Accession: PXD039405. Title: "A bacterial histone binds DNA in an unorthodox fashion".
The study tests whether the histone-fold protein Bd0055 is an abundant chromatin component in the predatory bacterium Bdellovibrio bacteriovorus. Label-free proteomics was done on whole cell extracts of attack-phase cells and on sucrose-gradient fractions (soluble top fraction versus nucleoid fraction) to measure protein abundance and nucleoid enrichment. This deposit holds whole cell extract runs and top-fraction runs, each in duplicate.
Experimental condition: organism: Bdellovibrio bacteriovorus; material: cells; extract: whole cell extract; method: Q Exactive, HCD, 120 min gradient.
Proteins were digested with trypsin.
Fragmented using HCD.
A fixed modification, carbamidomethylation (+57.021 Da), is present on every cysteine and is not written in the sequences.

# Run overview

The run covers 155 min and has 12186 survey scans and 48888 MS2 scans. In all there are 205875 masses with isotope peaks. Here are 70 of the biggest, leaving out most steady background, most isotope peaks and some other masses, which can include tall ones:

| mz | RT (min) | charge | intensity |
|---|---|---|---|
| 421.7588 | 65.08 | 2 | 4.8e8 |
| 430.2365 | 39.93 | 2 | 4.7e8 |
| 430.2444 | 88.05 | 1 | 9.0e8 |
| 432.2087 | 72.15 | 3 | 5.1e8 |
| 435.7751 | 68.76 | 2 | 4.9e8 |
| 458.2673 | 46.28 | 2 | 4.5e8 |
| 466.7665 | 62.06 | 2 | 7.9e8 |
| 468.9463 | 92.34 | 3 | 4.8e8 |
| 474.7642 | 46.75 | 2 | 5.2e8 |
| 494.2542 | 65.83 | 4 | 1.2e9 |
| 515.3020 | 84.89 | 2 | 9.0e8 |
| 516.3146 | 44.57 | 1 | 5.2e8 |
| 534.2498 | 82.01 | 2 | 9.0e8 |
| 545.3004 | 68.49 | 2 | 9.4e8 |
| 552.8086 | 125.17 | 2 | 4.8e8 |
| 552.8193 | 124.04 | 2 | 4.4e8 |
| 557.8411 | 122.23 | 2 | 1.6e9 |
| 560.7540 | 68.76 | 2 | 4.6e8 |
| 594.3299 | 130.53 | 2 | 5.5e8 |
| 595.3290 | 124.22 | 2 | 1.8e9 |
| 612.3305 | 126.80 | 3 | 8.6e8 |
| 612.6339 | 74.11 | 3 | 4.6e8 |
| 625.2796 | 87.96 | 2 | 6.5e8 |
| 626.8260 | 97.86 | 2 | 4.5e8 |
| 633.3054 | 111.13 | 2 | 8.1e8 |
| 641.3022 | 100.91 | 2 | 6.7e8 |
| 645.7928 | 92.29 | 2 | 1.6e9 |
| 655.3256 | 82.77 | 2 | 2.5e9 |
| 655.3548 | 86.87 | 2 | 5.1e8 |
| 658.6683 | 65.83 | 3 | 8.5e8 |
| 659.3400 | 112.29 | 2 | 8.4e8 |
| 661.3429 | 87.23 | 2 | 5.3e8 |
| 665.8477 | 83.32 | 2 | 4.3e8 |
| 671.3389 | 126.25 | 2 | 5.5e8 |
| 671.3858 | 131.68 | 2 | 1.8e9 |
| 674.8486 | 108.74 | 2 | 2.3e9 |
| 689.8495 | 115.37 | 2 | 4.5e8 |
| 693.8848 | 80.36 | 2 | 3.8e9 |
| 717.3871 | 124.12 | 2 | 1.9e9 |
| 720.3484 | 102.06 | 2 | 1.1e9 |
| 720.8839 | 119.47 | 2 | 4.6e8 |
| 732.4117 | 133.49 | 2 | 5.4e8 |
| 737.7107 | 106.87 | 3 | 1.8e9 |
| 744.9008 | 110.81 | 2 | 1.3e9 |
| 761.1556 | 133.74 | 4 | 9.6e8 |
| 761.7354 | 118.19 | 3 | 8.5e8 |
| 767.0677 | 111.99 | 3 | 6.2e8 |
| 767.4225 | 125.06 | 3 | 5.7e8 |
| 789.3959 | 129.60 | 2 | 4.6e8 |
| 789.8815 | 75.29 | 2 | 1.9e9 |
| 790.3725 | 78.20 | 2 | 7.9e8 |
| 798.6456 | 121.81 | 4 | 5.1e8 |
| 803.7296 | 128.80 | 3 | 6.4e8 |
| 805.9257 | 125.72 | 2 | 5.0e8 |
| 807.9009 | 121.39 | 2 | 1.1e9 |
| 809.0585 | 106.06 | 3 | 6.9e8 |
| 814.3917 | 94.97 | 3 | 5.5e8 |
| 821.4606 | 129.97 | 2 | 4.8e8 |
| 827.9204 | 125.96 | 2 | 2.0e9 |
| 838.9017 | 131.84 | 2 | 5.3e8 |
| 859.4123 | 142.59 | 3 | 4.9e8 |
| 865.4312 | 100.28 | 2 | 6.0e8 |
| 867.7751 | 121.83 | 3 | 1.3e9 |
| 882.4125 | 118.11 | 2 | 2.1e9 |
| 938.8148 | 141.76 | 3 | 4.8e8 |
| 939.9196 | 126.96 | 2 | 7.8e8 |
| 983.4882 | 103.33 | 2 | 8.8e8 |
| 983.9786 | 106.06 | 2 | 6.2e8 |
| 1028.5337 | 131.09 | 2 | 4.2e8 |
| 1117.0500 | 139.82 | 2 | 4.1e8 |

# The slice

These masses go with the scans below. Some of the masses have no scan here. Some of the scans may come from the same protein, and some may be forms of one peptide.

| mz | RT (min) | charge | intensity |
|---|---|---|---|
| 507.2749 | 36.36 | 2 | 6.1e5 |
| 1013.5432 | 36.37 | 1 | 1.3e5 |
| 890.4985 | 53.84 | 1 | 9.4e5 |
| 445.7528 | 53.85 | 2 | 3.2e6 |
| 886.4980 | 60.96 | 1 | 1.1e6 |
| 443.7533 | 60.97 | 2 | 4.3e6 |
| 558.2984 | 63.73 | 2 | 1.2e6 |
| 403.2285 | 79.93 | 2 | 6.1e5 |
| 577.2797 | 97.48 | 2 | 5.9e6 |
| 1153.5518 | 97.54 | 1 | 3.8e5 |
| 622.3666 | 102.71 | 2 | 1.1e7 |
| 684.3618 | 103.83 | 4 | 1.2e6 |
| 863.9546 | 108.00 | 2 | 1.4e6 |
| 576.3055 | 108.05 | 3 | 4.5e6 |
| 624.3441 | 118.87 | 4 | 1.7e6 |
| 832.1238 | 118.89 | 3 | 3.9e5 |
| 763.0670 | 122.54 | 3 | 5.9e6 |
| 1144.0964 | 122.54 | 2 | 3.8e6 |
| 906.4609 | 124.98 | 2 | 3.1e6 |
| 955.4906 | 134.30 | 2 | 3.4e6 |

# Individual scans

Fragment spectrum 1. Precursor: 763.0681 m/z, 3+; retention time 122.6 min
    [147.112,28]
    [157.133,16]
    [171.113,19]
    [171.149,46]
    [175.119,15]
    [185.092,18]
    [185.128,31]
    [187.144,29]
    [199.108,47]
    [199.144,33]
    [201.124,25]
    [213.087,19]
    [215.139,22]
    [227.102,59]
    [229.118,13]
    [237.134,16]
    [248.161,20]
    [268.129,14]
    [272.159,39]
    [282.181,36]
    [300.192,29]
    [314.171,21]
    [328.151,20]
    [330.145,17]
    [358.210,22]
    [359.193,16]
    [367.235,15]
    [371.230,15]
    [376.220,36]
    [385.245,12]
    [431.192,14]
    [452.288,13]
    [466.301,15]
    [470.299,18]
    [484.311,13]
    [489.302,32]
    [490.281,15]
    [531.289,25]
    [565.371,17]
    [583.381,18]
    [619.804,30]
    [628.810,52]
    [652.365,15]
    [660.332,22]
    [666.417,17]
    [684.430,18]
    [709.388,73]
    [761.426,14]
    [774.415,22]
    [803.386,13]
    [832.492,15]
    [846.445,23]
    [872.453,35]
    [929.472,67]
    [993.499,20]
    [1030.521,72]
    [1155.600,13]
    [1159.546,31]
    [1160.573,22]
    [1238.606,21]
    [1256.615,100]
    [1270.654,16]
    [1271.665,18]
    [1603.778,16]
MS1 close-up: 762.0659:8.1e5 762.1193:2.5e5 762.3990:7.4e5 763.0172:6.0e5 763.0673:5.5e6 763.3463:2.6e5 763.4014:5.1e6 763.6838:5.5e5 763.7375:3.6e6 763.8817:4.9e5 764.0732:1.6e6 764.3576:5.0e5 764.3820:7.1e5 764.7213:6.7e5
Assigned peaks:
m/z 147.112: y1
m/z 248.161: y2
m/z 376.220: y3
m/z 489.302: y4
m/z 652.365: y5
m/z 709.388: y6
m/z 872.453: y7
m/z 929.472: y8
m/z 1030.521: y9
m/z 1256.615: y11
m/z 628.810: y11^2
m/z 1603.778: y14
m/z 199.144: b2
m/z 300.192: b3
m/z 470.299: b5
m/z 583.381: b6
m/z 684.430: b7
m/z 358.210: y3-H2O
m/z 359.193: y3-NH3
m/z 1238.606: y11-H2O
m/z 619.804: y11-H2O^2
m/z 282.181: b3-H2O
m/z 452.288: b5-H2O
m/z 565.371: b6-H2O
m/z 666.417: b7-H2O
m/z 171.149: a2
m/z 171.113: int. LG
m/z 185.092: int. PS
m/z 187.144: int. TL-CO
m/z 199.108: int. TP
m/z 201.124: int. VT
m/z 215.139: int. TL
m/z 227.102: int. PE
m/z 272.159: int. TLG
m/z 328.151: int. PET
m/z 371.230: int. VTLG
m/z 385.245: int. TLGI
Best hit: VVTLGITPSYPETGYGYIQTK
Confidence in the match: almost certain
From: mannose-1-phosphate guanylyltransferase (manC, Q6MJ44)

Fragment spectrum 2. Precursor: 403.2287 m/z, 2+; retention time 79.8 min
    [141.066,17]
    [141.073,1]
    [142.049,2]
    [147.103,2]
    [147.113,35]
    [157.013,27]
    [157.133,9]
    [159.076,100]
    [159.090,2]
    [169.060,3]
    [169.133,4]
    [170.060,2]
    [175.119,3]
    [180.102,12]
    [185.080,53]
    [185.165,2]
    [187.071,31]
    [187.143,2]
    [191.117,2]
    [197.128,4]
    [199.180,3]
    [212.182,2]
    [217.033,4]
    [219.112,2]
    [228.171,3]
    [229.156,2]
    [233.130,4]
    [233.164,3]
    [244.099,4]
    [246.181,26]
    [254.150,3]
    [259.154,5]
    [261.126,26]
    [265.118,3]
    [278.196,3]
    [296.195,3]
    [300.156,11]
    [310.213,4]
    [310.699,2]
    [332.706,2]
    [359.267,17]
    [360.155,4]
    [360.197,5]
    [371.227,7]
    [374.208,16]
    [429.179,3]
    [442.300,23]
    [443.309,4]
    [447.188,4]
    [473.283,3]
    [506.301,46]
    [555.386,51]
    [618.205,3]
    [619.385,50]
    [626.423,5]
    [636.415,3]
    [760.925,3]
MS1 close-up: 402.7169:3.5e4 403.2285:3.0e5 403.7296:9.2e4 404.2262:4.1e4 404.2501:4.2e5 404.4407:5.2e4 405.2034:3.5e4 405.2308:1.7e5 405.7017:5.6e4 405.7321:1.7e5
Assigned peaks:
m/z 147.113: y1
m/z 246.181: y2
m/z 359.267: y3
m/z 506.301: y4
m/z 619.385: y5
m/z 187.071: b2
m/z 300.156: b3
m/z 447.188: b4
m/z 228.171: y2-H2O
m/z 229.156: y2-NH3
m/z 442.300: y4-CH4SO
m/z 555.386: y5-CH4SO
m/z 626.423: y6-CH4SO
m/z 169.060: b2-H2O
m/z 429.179: b4-H2O
m/z 159.076: a2
m/z 371.227: p-CH4SO^2
m/z 233.130: int. LM(ox)-CO
m/z 261.126: int. LM(ox)
m/z 360.197: int. M(ox)LV
m/z 374.208: int. LM(ox)L
Best hit: DALM(ox)LVK
Confidence in the match: almost certain
From: mannose-1-phosphate guanylyltransferase (manC, Q6MJ44)

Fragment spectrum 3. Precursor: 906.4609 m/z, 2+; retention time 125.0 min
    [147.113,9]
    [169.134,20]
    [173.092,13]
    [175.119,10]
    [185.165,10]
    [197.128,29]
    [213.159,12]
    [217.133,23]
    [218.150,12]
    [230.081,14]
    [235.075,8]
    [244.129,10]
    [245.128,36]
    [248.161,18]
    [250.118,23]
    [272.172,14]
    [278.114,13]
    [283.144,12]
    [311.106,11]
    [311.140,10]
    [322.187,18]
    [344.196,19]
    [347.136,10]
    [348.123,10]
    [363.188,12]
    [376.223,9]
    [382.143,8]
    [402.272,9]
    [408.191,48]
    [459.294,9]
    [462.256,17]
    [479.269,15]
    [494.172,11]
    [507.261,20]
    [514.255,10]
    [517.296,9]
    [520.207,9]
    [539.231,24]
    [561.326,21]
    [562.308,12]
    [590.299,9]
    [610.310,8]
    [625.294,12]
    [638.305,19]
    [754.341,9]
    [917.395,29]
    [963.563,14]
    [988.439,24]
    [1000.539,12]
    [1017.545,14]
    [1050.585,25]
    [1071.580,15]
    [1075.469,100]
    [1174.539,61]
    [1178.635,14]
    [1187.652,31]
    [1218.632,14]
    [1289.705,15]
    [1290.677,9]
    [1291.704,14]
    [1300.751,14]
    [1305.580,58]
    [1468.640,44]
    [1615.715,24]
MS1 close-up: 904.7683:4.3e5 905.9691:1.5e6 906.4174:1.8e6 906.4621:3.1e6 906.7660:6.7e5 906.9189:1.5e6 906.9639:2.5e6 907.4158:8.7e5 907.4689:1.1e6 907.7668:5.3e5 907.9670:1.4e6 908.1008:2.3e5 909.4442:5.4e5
Assigned peaks:
m/z 147.113: y1
m/z 248.161: y2
m/z 363.188: y3
m/z 462.256: y4
m/z 561.326: y5
m/z 1017.545: y9
m/z 1187.652: y11
m/z 278.114: b2
m/z 347.136: b3-H2O
m/z 348.123: b3-NH3
m/z 494.172: b4-H2O
m/z 250.118: a2
Best hit: NYSM(ox)IGLEDVIVVDTK
Confidence in the match: almost certain
From: mannose-1-phosphate guanylyltransferase (manC, Q6MJ44)

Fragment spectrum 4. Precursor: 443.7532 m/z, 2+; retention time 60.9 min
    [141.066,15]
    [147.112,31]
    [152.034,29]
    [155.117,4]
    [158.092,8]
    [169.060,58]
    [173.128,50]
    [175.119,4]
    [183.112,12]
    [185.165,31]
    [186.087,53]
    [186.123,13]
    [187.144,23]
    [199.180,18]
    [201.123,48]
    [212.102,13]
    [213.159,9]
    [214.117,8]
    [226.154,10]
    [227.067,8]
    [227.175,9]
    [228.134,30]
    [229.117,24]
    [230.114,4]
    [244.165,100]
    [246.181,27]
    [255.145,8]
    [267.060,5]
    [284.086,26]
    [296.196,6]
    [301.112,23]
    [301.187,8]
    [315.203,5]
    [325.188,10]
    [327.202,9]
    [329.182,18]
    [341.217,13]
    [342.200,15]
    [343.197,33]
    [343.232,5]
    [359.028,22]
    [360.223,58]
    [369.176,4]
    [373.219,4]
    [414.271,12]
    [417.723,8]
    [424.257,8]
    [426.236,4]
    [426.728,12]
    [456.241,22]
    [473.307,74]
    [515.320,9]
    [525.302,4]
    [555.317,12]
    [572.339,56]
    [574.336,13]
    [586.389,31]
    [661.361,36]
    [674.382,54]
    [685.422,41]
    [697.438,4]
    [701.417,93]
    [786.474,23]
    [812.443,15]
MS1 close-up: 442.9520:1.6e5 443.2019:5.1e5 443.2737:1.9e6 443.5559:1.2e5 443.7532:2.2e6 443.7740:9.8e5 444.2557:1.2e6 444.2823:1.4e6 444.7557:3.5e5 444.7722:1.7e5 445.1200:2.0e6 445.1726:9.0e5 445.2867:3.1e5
Assigned peaks:
m/z 147.112: y1
m/z 246.181: y2
m/z 360.223: y3
m/z 473.307: y4
m/z 586.389: y5
m/z 701.417: y6
m/z 186.087: b2
m/z 301.112: b3
m/z 343.197: y3-NH3
m/z 812.443: y7-NH3
m/z 169.060: b2-NH3
m/z 284.086: b3-NH3
m/z 158.092: a2
m/z 327.202: int. INV
m/z 341.217: int. IIN
m/z 342.200: int. DII
m/z 456.241: int. DIIN
Best hit: GQDIINVK
Confidence in the match: almost certain
From: mannose-1-phosphate guanylyltransferase (manC, Q6MJ44)
Likely co-fragmented peptide: VTIGTAVPK (2+, m/z 443.27): b2 201.123, y2 244.165, y3 343.232, y4 414.271, y5 515.320, y6 572.339, y7 685.422, y8 786.474

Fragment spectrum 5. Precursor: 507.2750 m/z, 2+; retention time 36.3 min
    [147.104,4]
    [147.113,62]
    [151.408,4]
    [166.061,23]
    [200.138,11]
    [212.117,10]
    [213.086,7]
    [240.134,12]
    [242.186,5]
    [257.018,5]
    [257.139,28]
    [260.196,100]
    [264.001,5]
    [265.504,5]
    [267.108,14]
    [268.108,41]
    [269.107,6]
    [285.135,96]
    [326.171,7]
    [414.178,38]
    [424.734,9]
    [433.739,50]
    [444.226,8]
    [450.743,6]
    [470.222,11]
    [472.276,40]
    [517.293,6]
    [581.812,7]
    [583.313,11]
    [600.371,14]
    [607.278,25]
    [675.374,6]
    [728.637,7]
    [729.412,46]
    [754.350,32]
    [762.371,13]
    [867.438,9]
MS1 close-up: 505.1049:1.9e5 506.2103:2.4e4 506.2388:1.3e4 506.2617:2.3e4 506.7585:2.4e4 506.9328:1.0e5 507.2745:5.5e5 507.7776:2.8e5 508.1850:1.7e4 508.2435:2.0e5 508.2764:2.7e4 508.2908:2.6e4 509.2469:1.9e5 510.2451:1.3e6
Assigned peaks:
m/z 147.113: y1
m/z 260.196: y2
m/z 472.276: y4
m/z 600.371: y5
m/z 729.412: y6
m/z 433.739: y7^2
m/z 285.135: b2
m/z 414.178: b3
m/z 754.350: b6
m/z 867.438: b7
m/z 242.186: y2-H2O
m/z 424.734: y7-H2O^2
m/z 257.139: a2
m/z 213.086: int. PD
m/z 267.108: int. HE
m/z 326.171: int. PDL
m/z 470.222: int. EKPD
Best hit: FHEKPDLK
Confidence in the match: almost certain
From: mannose-1-phosphate guanylyltransferase (manC, Q6MJ44)

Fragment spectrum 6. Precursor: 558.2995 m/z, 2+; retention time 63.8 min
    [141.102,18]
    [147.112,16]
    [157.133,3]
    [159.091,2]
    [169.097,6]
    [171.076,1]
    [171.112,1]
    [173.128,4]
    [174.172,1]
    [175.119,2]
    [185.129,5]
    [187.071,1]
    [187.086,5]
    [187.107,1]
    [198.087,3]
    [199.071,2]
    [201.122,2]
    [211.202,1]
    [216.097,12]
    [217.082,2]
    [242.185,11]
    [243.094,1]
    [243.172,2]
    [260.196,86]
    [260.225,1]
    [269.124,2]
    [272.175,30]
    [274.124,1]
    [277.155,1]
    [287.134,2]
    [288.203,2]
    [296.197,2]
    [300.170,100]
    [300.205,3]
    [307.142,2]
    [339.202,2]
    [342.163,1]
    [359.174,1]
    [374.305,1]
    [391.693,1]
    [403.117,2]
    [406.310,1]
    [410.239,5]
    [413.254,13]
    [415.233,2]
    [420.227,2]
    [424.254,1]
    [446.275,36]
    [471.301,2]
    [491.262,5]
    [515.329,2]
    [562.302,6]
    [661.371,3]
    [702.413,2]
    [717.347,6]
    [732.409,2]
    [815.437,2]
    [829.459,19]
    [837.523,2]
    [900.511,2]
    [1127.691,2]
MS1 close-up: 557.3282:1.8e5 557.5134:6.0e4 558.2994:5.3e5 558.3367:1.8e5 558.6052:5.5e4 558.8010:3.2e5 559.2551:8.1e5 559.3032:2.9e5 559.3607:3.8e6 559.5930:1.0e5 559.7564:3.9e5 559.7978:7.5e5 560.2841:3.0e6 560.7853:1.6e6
Assigned peaks:
m/z 147.112: y1
m/z 307.142: y2
m/z 420.227: y3
m/z 491.262: y4
m/z 562.302: y5
m/z 661.371: y6
m/z 732.409: y7
m/z 829.459: y8
m/z 415.233: y8^2
m/z 900.511: y9
m/z 216.097: b2
m/z 287.134: b3
m/z 198.087: b2-H2O
m/z 199.071: b2-NH3
m/z 269.124: b3-H2O
Best hit: NTAPAVAALCK
Confidence in the match: almost certain
From: mannose-1-phosphate guanylyltransferase (manC, Q6MJ44)

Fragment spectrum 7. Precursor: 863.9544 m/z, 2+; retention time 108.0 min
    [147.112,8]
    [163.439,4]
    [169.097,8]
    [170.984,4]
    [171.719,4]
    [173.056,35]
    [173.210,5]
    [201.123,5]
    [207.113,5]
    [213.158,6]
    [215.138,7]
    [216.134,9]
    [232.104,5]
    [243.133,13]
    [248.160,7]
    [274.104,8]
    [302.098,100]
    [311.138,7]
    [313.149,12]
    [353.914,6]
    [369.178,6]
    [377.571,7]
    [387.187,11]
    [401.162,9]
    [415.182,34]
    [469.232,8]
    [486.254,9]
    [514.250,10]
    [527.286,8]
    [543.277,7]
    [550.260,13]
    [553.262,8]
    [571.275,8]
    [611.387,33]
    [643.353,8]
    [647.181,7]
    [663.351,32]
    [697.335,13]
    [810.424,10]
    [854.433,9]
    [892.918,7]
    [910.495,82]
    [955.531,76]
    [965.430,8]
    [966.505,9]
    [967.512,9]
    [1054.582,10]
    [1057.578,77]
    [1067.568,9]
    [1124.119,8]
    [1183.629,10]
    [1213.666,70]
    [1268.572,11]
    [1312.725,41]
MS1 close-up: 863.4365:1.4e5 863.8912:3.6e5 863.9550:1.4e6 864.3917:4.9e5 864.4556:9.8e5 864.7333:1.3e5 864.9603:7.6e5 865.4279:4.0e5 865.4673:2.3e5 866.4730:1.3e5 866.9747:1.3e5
Assigned peaks:
m/z 147.112: y1
m/z 248.160: y2
m/z 611.387: y5
m/z 910.495: y8
m/z 1057.578: y9
m/z 1213.666: y11
m/z 1312.725: y12
m/z 173.056: b2
m/z 302.098: b3
m/z 415.182: b4
m/z 514.250: b5
m/z 571.275: b6
m/z 553.262: b6-H2O
m/z 274.104: a3
m/z 387.187: a4
m/z 486.254: a5
m/z 543.277: a6
m/z 213.158: int. IV
m/z 215.138: int. IT
m/z 243.133: int. EI
m/z 550.260: int. PSDHL
m/z 663.351: int. PSDHLI
Best hit: GDEIVGVFPSDHLITK
Confidence in the match: almost certain
From: mannose-1-phosphate guanylyltransferase (manC, Q6MJ44)

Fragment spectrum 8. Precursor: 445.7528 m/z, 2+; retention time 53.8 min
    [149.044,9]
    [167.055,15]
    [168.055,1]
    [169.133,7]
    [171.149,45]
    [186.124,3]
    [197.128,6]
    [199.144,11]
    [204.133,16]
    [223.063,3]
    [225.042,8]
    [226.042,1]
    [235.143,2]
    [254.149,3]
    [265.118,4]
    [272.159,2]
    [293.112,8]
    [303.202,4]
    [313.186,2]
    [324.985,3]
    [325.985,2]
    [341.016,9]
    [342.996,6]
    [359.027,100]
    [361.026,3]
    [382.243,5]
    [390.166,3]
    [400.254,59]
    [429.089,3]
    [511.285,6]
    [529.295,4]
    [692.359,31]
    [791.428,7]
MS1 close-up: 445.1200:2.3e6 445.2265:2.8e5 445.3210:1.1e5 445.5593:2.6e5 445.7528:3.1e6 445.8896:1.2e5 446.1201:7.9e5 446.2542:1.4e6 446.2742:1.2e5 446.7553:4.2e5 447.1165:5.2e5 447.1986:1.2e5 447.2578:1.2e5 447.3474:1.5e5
Assigned peaks:
m/z 204.133: y2
m/z 303.202: y3
m/z 400.254: y4
m/z 529.295: y5
m/z 692.359: y6
m/z 791.428: y7
m/z 199.144: b2
m/z 186.124: y2-H2O
m/z 382.243: y4-H2O
m/z 511.285: y5-H2O
m/z 171.149: a2
m/z 169.133: int. PV-CO
m/z 197.128: int. PV
m/z 254.149: int. PVG
m/z 265.118: int. YE-CO
m/z 293.112: int. YE
m/z 390.166: int. YEP
Best hit: VVYEPVGK
Confidence in the match: almost certain
From: mannose-1-phosphate guanylyltransferase (manC, Q6MJ44)

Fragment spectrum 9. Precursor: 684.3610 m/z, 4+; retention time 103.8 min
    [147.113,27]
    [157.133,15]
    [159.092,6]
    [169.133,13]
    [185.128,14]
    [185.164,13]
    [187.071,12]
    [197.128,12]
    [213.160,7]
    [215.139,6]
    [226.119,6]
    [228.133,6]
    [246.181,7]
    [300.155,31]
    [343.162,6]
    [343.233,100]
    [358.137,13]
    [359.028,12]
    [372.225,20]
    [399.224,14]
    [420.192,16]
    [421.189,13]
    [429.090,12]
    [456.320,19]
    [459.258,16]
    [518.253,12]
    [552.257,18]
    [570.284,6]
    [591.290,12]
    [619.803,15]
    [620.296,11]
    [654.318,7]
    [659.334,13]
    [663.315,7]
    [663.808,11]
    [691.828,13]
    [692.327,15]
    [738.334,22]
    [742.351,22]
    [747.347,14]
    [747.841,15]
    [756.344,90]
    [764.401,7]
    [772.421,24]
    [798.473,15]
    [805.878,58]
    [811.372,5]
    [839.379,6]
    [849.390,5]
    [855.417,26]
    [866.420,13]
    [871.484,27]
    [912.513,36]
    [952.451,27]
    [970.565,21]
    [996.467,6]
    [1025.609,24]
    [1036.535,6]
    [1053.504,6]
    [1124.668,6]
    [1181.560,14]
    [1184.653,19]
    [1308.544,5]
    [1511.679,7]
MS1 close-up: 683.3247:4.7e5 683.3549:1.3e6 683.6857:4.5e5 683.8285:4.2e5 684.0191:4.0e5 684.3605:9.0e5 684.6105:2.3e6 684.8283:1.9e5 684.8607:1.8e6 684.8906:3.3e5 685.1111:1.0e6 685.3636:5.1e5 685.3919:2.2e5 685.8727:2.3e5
Assigned peaks:
m/z 147.113: y1
m/z 246.181: y2
m/z 343.233: y3
m/z 456.320: y4
m/z 798.473: y7
m/z 912.513: y8
m/z 1025.609: y9
m/z 1124.668: y10
m/z 552.257: b4
m/z 738.334: b5
m/z 839.379: b6
m/z 420.192: b6^2
m/z 952.451: b7
m/z 1053.504: b8
m/z 1181.560: b9
m/z 591.290: b9^2
m/z 619.803: b10^2
m/z 663.315: b11^2
m/z 691.828: b12^2
m/z 1511.679: b13
m/z 756.344: b13^2
m/z 805.878: b14^2
m/z 855.417: b15^2
m/z 518.253: b8-H2O^2
m/z 654.318: b11-H2O^2
m/z 747.347: b13-H2O^2
m/z 747.841: b13-NH3^2
m/z 169.133: int. PV-CO
m/z 185.164: int. VL-CO
m/z 187.071: int. GE
m/z 197.128: int. PV
m/z 213.160: int. VL
m/z 215.139: int. TI
m/z 228.133: int. LN
m/z 343.162: int. LND
m/z 358.137: int. NDQ
m/z 159.092: immonium W
m/z 692.327: b12^2 M+1
Best hit: REEHWTITQGSGEVVLNDQVIPVK
Confidence in the match: almost certain
From: mannose-1-phosphate guanylyltransferase (manC, Q6MJ44)

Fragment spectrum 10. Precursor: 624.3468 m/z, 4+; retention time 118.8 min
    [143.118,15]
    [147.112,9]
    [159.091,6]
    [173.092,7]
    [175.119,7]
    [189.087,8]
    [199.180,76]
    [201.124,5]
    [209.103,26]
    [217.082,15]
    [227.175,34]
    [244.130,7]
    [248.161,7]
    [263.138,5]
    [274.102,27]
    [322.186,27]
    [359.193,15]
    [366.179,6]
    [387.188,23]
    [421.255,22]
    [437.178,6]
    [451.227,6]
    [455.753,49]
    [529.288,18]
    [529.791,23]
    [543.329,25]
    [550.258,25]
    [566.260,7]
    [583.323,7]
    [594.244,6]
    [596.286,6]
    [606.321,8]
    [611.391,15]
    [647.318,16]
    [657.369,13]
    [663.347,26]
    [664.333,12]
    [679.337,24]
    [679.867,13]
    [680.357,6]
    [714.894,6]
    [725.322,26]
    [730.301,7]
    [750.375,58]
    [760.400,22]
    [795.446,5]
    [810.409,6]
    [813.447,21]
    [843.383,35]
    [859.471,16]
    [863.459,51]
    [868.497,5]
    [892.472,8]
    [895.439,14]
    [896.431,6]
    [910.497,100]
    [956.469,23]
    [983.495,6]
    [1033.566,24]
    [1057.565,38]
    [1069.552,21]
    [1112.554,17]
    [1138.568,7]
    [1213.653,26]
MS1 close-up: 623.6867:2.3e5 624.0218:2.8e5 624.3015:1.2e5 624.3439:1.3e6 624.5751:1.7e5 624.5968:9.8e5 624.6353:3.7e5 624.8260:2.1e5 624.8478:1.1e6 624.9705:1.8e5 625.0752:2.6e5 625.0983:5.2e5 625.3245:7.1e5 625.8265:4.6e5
Relative to scan 7, this peptide measures about 767.46 Da heavier. Shared peaks include scan 7's y1, y2, y5, y8, y9 and y11. Moved by the same mass: that scan's b3 to 1069.552 (b10 here).
Assigned peaks:
m/z 147.112: y1
m/z 248.161: y2
m/z 611.391: y5
m/z 813.447: y7
m/z 910.497: y8
m/z 455.753: y8^2
m/z 1057.565: y9
m/z 529.288: y9^2
m/z 1213.653: y11
m/z 227.175: b2
m/z 1069.552: b10
m/z 199.180: a2
m/z 366.179: int. DHL
m/z 437.178: int. PSDH
m/z 550.258: int. PSDHL
m/z 663.347: int. PSDHLI
m/z 529.791: y9^2 M+1
Best hit: LLLDQGKGDEIVGVFPSDHLITK
Confidence in the match: highly likely
From: mannose-1-phosphate guanylyltransferase (manC, Q6MJ44)

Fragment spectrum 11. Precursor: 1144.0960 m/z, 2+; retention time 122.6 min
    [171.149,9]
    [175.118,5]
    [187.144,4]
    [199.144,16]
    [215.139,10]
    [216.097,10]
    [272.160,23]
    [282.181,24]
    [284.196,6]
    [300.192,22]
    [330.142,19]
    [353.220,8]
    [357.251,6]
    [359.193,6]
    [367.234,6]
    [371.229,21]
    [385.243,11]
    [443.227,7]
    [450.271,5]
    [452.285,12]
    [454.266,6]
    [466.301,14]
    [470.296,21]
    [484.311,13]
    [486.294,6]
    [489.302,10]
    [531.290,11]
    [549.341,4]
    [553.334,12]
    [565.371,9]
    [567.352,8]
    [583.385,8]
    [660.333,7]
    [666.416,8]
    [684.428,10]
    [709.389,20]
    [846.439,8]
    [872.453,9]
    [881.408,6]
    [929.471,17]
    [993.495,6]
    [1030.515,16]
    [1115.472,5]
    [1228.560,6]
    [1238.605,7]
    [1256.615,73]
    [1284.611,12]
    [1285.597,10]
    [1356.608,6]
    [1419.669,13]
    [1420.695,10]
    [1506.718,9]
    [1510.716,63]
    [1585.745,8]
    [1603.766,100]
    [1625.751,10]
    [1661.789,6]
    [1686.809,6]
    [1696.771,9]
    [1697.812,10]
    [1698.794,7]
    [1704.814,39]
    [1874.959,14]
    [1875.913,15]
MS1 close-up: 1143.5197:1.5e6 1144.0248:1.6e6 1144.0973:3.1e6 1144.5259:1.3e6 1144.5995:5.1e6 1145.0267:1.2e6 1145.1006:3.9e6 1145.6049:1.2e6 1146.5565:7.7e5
The same neutral mass as scan 1, at another charge and at about the same time. The peaks in common include scan 1's b7, y4, y6, y7, y8, y9, y11 and y14.
Assigned peaks:
m/z 489.302: y4
m/z 709.389: y6
m/z 872.453: y7
m/z 929.471: y8
m/z 1030.515: y9
m/z 1256.615: y11
m/z 1419.669: y12
m/z 1506.718: y13
m/z 1603.766: y14
m/z 1704.814: y15
m/z 199.144: b2
m/z 300.192: b3
m/z 470.296: b5
m/z 583.385: b6
m/z 684.428: b7
m/z 359.193: y3-NH3
m/z 1238.605: y11-H2O
m/z 1585.745: y14-H2O
m/z 1686.809: y15-H2O
m/z 282.181: b3-H2O
m/z 452.285: b5-H2O
m/z 565.371: b6-H2O
m/z 666.416: b7-H2O
m/z 171.149: a2
m/z 187.144: int. TL-CO
m/z 215.139: int. TL
m/z 272.160: int. TLG
m/z 284.196: int. LGI
m/z 371.229: int. VTLG
m/z 385.243: int. TLGI
Best hit: VVTLGITPSYPETGYGYIQTK
Confidence in the match: almost certain
From: mannose-1-phosphate guanylyltransferase (manC, Q6MJ44)

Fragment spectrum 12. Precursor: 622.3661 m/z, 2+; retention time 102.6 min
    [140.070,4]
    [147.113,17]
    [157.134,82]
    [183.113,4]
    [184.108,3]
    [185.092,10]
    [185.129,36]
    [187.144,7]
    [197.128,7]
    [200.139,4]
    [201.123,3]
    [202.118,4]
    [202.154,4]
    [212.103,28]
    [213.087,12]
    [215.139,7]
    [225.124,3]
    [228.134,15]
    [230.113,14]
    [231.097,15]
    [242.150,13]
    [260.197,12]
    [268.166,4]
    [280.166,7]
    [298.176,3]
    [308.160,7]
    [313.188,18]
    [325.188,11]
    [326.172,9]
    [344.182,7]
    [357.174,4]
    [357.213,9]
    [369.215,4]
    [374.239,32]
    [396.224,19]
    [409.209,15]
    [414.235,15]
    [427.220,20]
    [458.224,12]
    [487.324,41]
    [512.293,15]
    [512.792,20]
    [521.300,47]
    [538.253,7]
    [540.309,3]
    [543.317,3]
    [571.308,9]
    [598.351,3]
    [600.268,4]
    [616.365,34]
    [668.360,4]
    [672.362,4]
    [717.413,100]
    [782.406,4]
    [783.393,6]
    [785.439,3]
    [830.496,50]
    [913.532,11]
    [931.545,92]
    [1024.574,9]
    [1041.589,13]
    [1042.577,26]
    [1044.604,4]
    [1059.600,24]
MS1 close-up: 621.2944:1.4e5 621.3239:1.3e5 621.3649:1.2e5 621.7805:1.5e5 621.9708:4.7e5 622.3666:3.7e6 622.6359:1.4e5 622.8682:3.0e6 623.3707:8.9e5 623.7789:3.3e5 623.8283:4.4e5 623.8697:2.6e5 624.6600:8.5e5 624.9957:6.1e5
Assigned peaks:
m/z 147.113: y1
m/z 260.197: y2
m/z 374.239: y3
m/z 487.324: y4
m/z 616.365: y5
m/z 717.413: y6
m/z 830.496: y7
m/z 931.545: y8
m/z 1059.600: y9
m/z 185.129: b2
m/z 313.188: b3
m/z 414.235: b4
m/z 357.213: y3-NH3
m/z 598.351: y5-H2O
m/z 913.532: y8-H2O
m/z 1041.589: y9-H2O
m/z 1042.577: y9-NH3
m/z 521.300: y9-H2O^2
m/z 396.224: b4-H2O
m/z 157.134: a2
m/z 187.144: int. TL-CO
m/z 197.128: int. TL-H2O
m/z 200.139: int. LN-CO
m/z 202.118: int. QT-CO
m/z 212.103: int. QT-H2O
m/z 213.087: int. TE-H2O
m/z 215.139: int. TL
m/z 228.134: int. LN
m/z 230.113: int. QT
m/z 231.097: int. TE
m/z 242.150: int. LQ
m/z 326.172: int. LTE-H2O
m/z 344.182: int. LTE
m/z 357.174: int. ELN
m/z 458.224: int. TELN
Best hit: ALQTLTELNLK
Confidence in the match: almost certain
From: mannose-1-phosphate guanylyltransferase (manC, Q6MJ44)

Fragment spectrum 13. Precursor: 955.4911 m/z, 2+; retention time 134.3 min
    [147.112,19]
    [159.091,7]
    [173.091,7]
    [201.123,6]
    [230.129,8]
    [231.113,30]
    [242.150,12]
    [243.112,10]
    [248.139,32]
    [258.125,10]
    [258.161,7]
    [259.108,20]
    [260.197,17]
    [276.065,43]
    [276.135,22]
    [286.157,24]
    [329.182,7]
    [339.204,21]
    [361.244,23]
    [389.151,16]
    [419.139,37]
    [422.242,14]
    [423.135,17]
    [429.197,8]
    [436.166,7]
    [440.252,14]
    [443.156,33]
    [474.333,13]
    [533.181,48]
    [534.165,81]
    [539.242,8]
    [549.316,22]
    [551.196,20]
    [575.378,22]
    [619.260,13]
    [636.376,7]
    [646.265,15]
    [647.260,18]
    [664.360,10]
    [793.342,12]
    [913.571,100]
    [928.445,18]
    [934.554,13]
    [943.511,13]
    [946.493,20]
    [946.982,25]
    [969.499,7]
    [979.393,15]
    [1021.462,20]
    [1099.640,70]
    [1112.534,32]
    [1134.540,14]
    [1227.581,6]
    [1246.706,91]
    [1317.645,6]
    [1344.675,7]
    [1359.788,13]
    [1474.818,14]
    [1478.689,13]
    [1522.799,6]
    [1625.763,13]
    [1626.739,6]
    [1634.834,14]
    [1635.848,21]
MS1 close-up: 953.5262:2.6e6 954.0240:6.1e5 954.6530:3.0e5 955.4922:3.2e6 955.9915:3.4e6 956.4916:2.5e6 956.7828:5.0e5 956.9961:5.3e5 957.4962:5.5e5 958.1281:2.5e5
Assigned peaks:
m/z 147.112: y1
m/z 260.197: y2
m/z 361.244: y3
m/z 474.333: y4
m/z 575.378: y5
m/z 913.571: y8
m/z 1099.640: y10
m/z 1246.706: y11
m/z 1359.788: y12
m/z 1474.818: y13
m/z 1634.834: y14
m/z 276.135: b2
m/z 436.166: b3
m/z 551.196: b4
m/z 258.125: b2-H2O
m/z 259.108: b2-NH3
m/z 419.139: b3-NH3
m/z 533.181: b4-H2O
m/z 534.165: b4-NH3
m/z 646.265: b5-H2O
m/z 647.260: b5-NH3
m/z 793.342: b6-H2O
m/z 979.393: b8-H2O
m/z 248.139: a2
m/z 946.493: p-H2O^2
m/z 946.982: p-NH3^2
m/z 242.150: int. LQ
m/z 276.065: int. CD
m/z 339.204: int. PLQ
m/z 389.151: int. CDI
m/z 423.135: int. FCD
m/z 440.252: int. PLQT
m/z 1635.848: y14 M+1
Best hit: QFCDIFGEPLQTLTLK
Confidence in the match: almost certain
From: mannose-1-phosphate guanylyltransferase (manC, Q6MJ44)

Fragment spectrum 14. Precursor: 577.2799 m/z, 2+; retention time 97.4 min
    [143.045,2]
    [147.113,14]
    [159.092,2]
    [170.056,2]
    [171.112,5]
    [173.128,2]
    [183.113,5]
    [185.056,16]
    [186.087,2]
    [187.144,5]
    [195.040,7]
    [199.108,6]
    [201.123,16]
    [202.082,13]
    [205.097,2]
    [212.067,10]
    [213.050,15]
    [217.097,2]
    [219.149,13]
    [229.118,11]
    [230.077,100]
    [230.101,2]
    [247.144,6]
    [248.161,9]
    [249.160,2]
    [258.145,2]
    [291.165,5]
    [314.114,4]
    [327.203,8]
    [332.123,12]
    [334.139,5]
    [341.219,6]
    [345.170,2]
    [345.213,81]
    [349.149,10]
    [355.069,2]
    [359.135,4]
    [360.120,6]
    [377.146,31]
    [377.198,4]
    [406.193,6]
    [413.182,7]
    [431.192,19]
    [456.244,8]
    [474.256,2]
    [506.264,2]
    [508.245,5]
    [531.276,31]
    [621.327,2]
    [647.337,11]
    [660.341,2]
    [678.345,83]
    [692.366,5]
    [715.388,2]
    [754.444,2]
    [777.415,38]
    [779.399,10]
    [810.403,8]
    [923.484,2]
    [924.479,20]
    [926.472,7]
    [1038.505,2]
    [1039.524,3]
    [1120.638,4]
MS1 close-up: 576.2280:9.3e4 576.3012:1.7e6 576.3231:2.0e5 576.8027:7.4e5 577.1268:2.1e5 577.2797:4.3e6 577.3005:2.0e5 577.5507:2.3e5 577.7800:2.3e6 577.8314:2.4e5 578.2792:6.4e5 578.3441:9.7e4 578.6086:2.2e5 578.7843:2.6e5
Assigned peaks:
m/z 147.113: y1
m/z 248.161: y2
m/z 345.213: y3
m/z 474.256: y4
m/z 531.276: y5
m/z 678.345: y6
m/z 777.415: y7
m/z 924.479: y8
m/z 230.077: b2
m/z 377.146: b3
m/z 327.203: y3-H2O
m/z 456.244: y4-H2O
m/z 660.341: y6-H2O
m/z 212.067: b2-H2O
m/z 213.050: b2-NH3
m/z 359.135: b3-H2O
m/z 360.120: b3-NH3
m/z 202.082: a2
m/z 349.149: a3
m/z 171.112: int. PT-CO
m/z 199.108: int. PT
m/z 205.097: int. FG
m/z 219.149: int. FV-CO
m/z 247.144: int. FV
m/z 334.139: int. FGE
m/z 431.192: int. FGEP
Best hit: DNFVFGEPTK
Confidence in the match: almost certain
From: mannose-1-phosphate guanylyltransferase (manC, Q6MJ44)
Likely co-fragmented peptide: IDIYAAVDSGK (2+, m/z 576.30): b2 229.118, y3 291.165, y4 406.193, b6 647.337, y8 810.403, y9 923.484, y10 1038.505

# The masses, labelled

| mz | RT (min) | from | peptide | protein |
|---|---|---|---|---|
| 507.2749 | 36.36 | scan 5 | FHEKPDLK | manC |
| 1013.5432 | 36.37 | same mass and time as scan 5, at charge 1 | FHEKPDLK | manC |
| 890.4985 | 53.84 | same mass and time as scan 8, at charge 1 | VVYEPVGK | manC |
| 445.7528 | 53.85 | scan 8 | VVYEPVGK | manC |
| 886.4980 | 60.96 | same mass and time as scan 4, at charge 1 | GQDIINVK | manC |
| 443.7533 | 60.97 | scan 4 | GQDIINVK | manC |
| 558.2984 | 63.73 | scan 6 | NTAPAVAALCK | manC |
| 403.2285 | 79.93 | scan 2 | DALM(ox)LVK | manC |
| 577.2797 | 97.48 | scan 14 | DNFVFGEPTK | manC |
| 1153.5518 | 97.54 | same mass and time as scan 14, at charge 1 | DNFVFGEPTK | manC |
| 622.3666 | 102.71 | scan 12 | ALQTLTELNLK | manC |
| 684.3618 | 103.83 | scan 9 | REEHWTITQGSGEVVLNDQVIPVK | manC |
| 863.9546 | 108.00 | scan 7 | GDEIVGVFPSDHLITK | manC |
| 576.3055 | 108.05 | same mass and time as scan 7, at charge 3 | GDEIVGVFPSDHLITK | manC |
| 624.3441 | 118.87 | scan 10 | LLLDQGKGDEIVGVFPSDHLITK | manC |
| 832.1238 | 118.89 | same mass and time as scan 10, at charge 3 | LLLDQGKGDEIVGVFPSDHLITK | manC |
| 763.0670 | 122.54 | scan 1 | VVTLGITPSYPETGYGYIQTK | manC |
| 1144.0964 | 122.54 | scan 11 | VVTLGITPSYPETGYGYIQTK | manC |
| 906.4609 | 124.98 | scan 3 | NYSM(ox)IGLEDVIVVDTK | manC |
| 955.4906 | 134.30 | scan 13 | QFCDIFGEPLQTLTLK | manC |

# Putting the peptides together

- Scans 1, 2, 3, 4, 5, 6, 7, 8, 9, 10, 11, 12, 13 and 14: 13 peptides of mannose-1-phosphate guanylyltransferase (manC, Q6MJ44). These scans cover residues 25-40, 55-65, 80-121, 141-161, 179-186, 285-292, 295-327 and 392-415 of its 464 residues.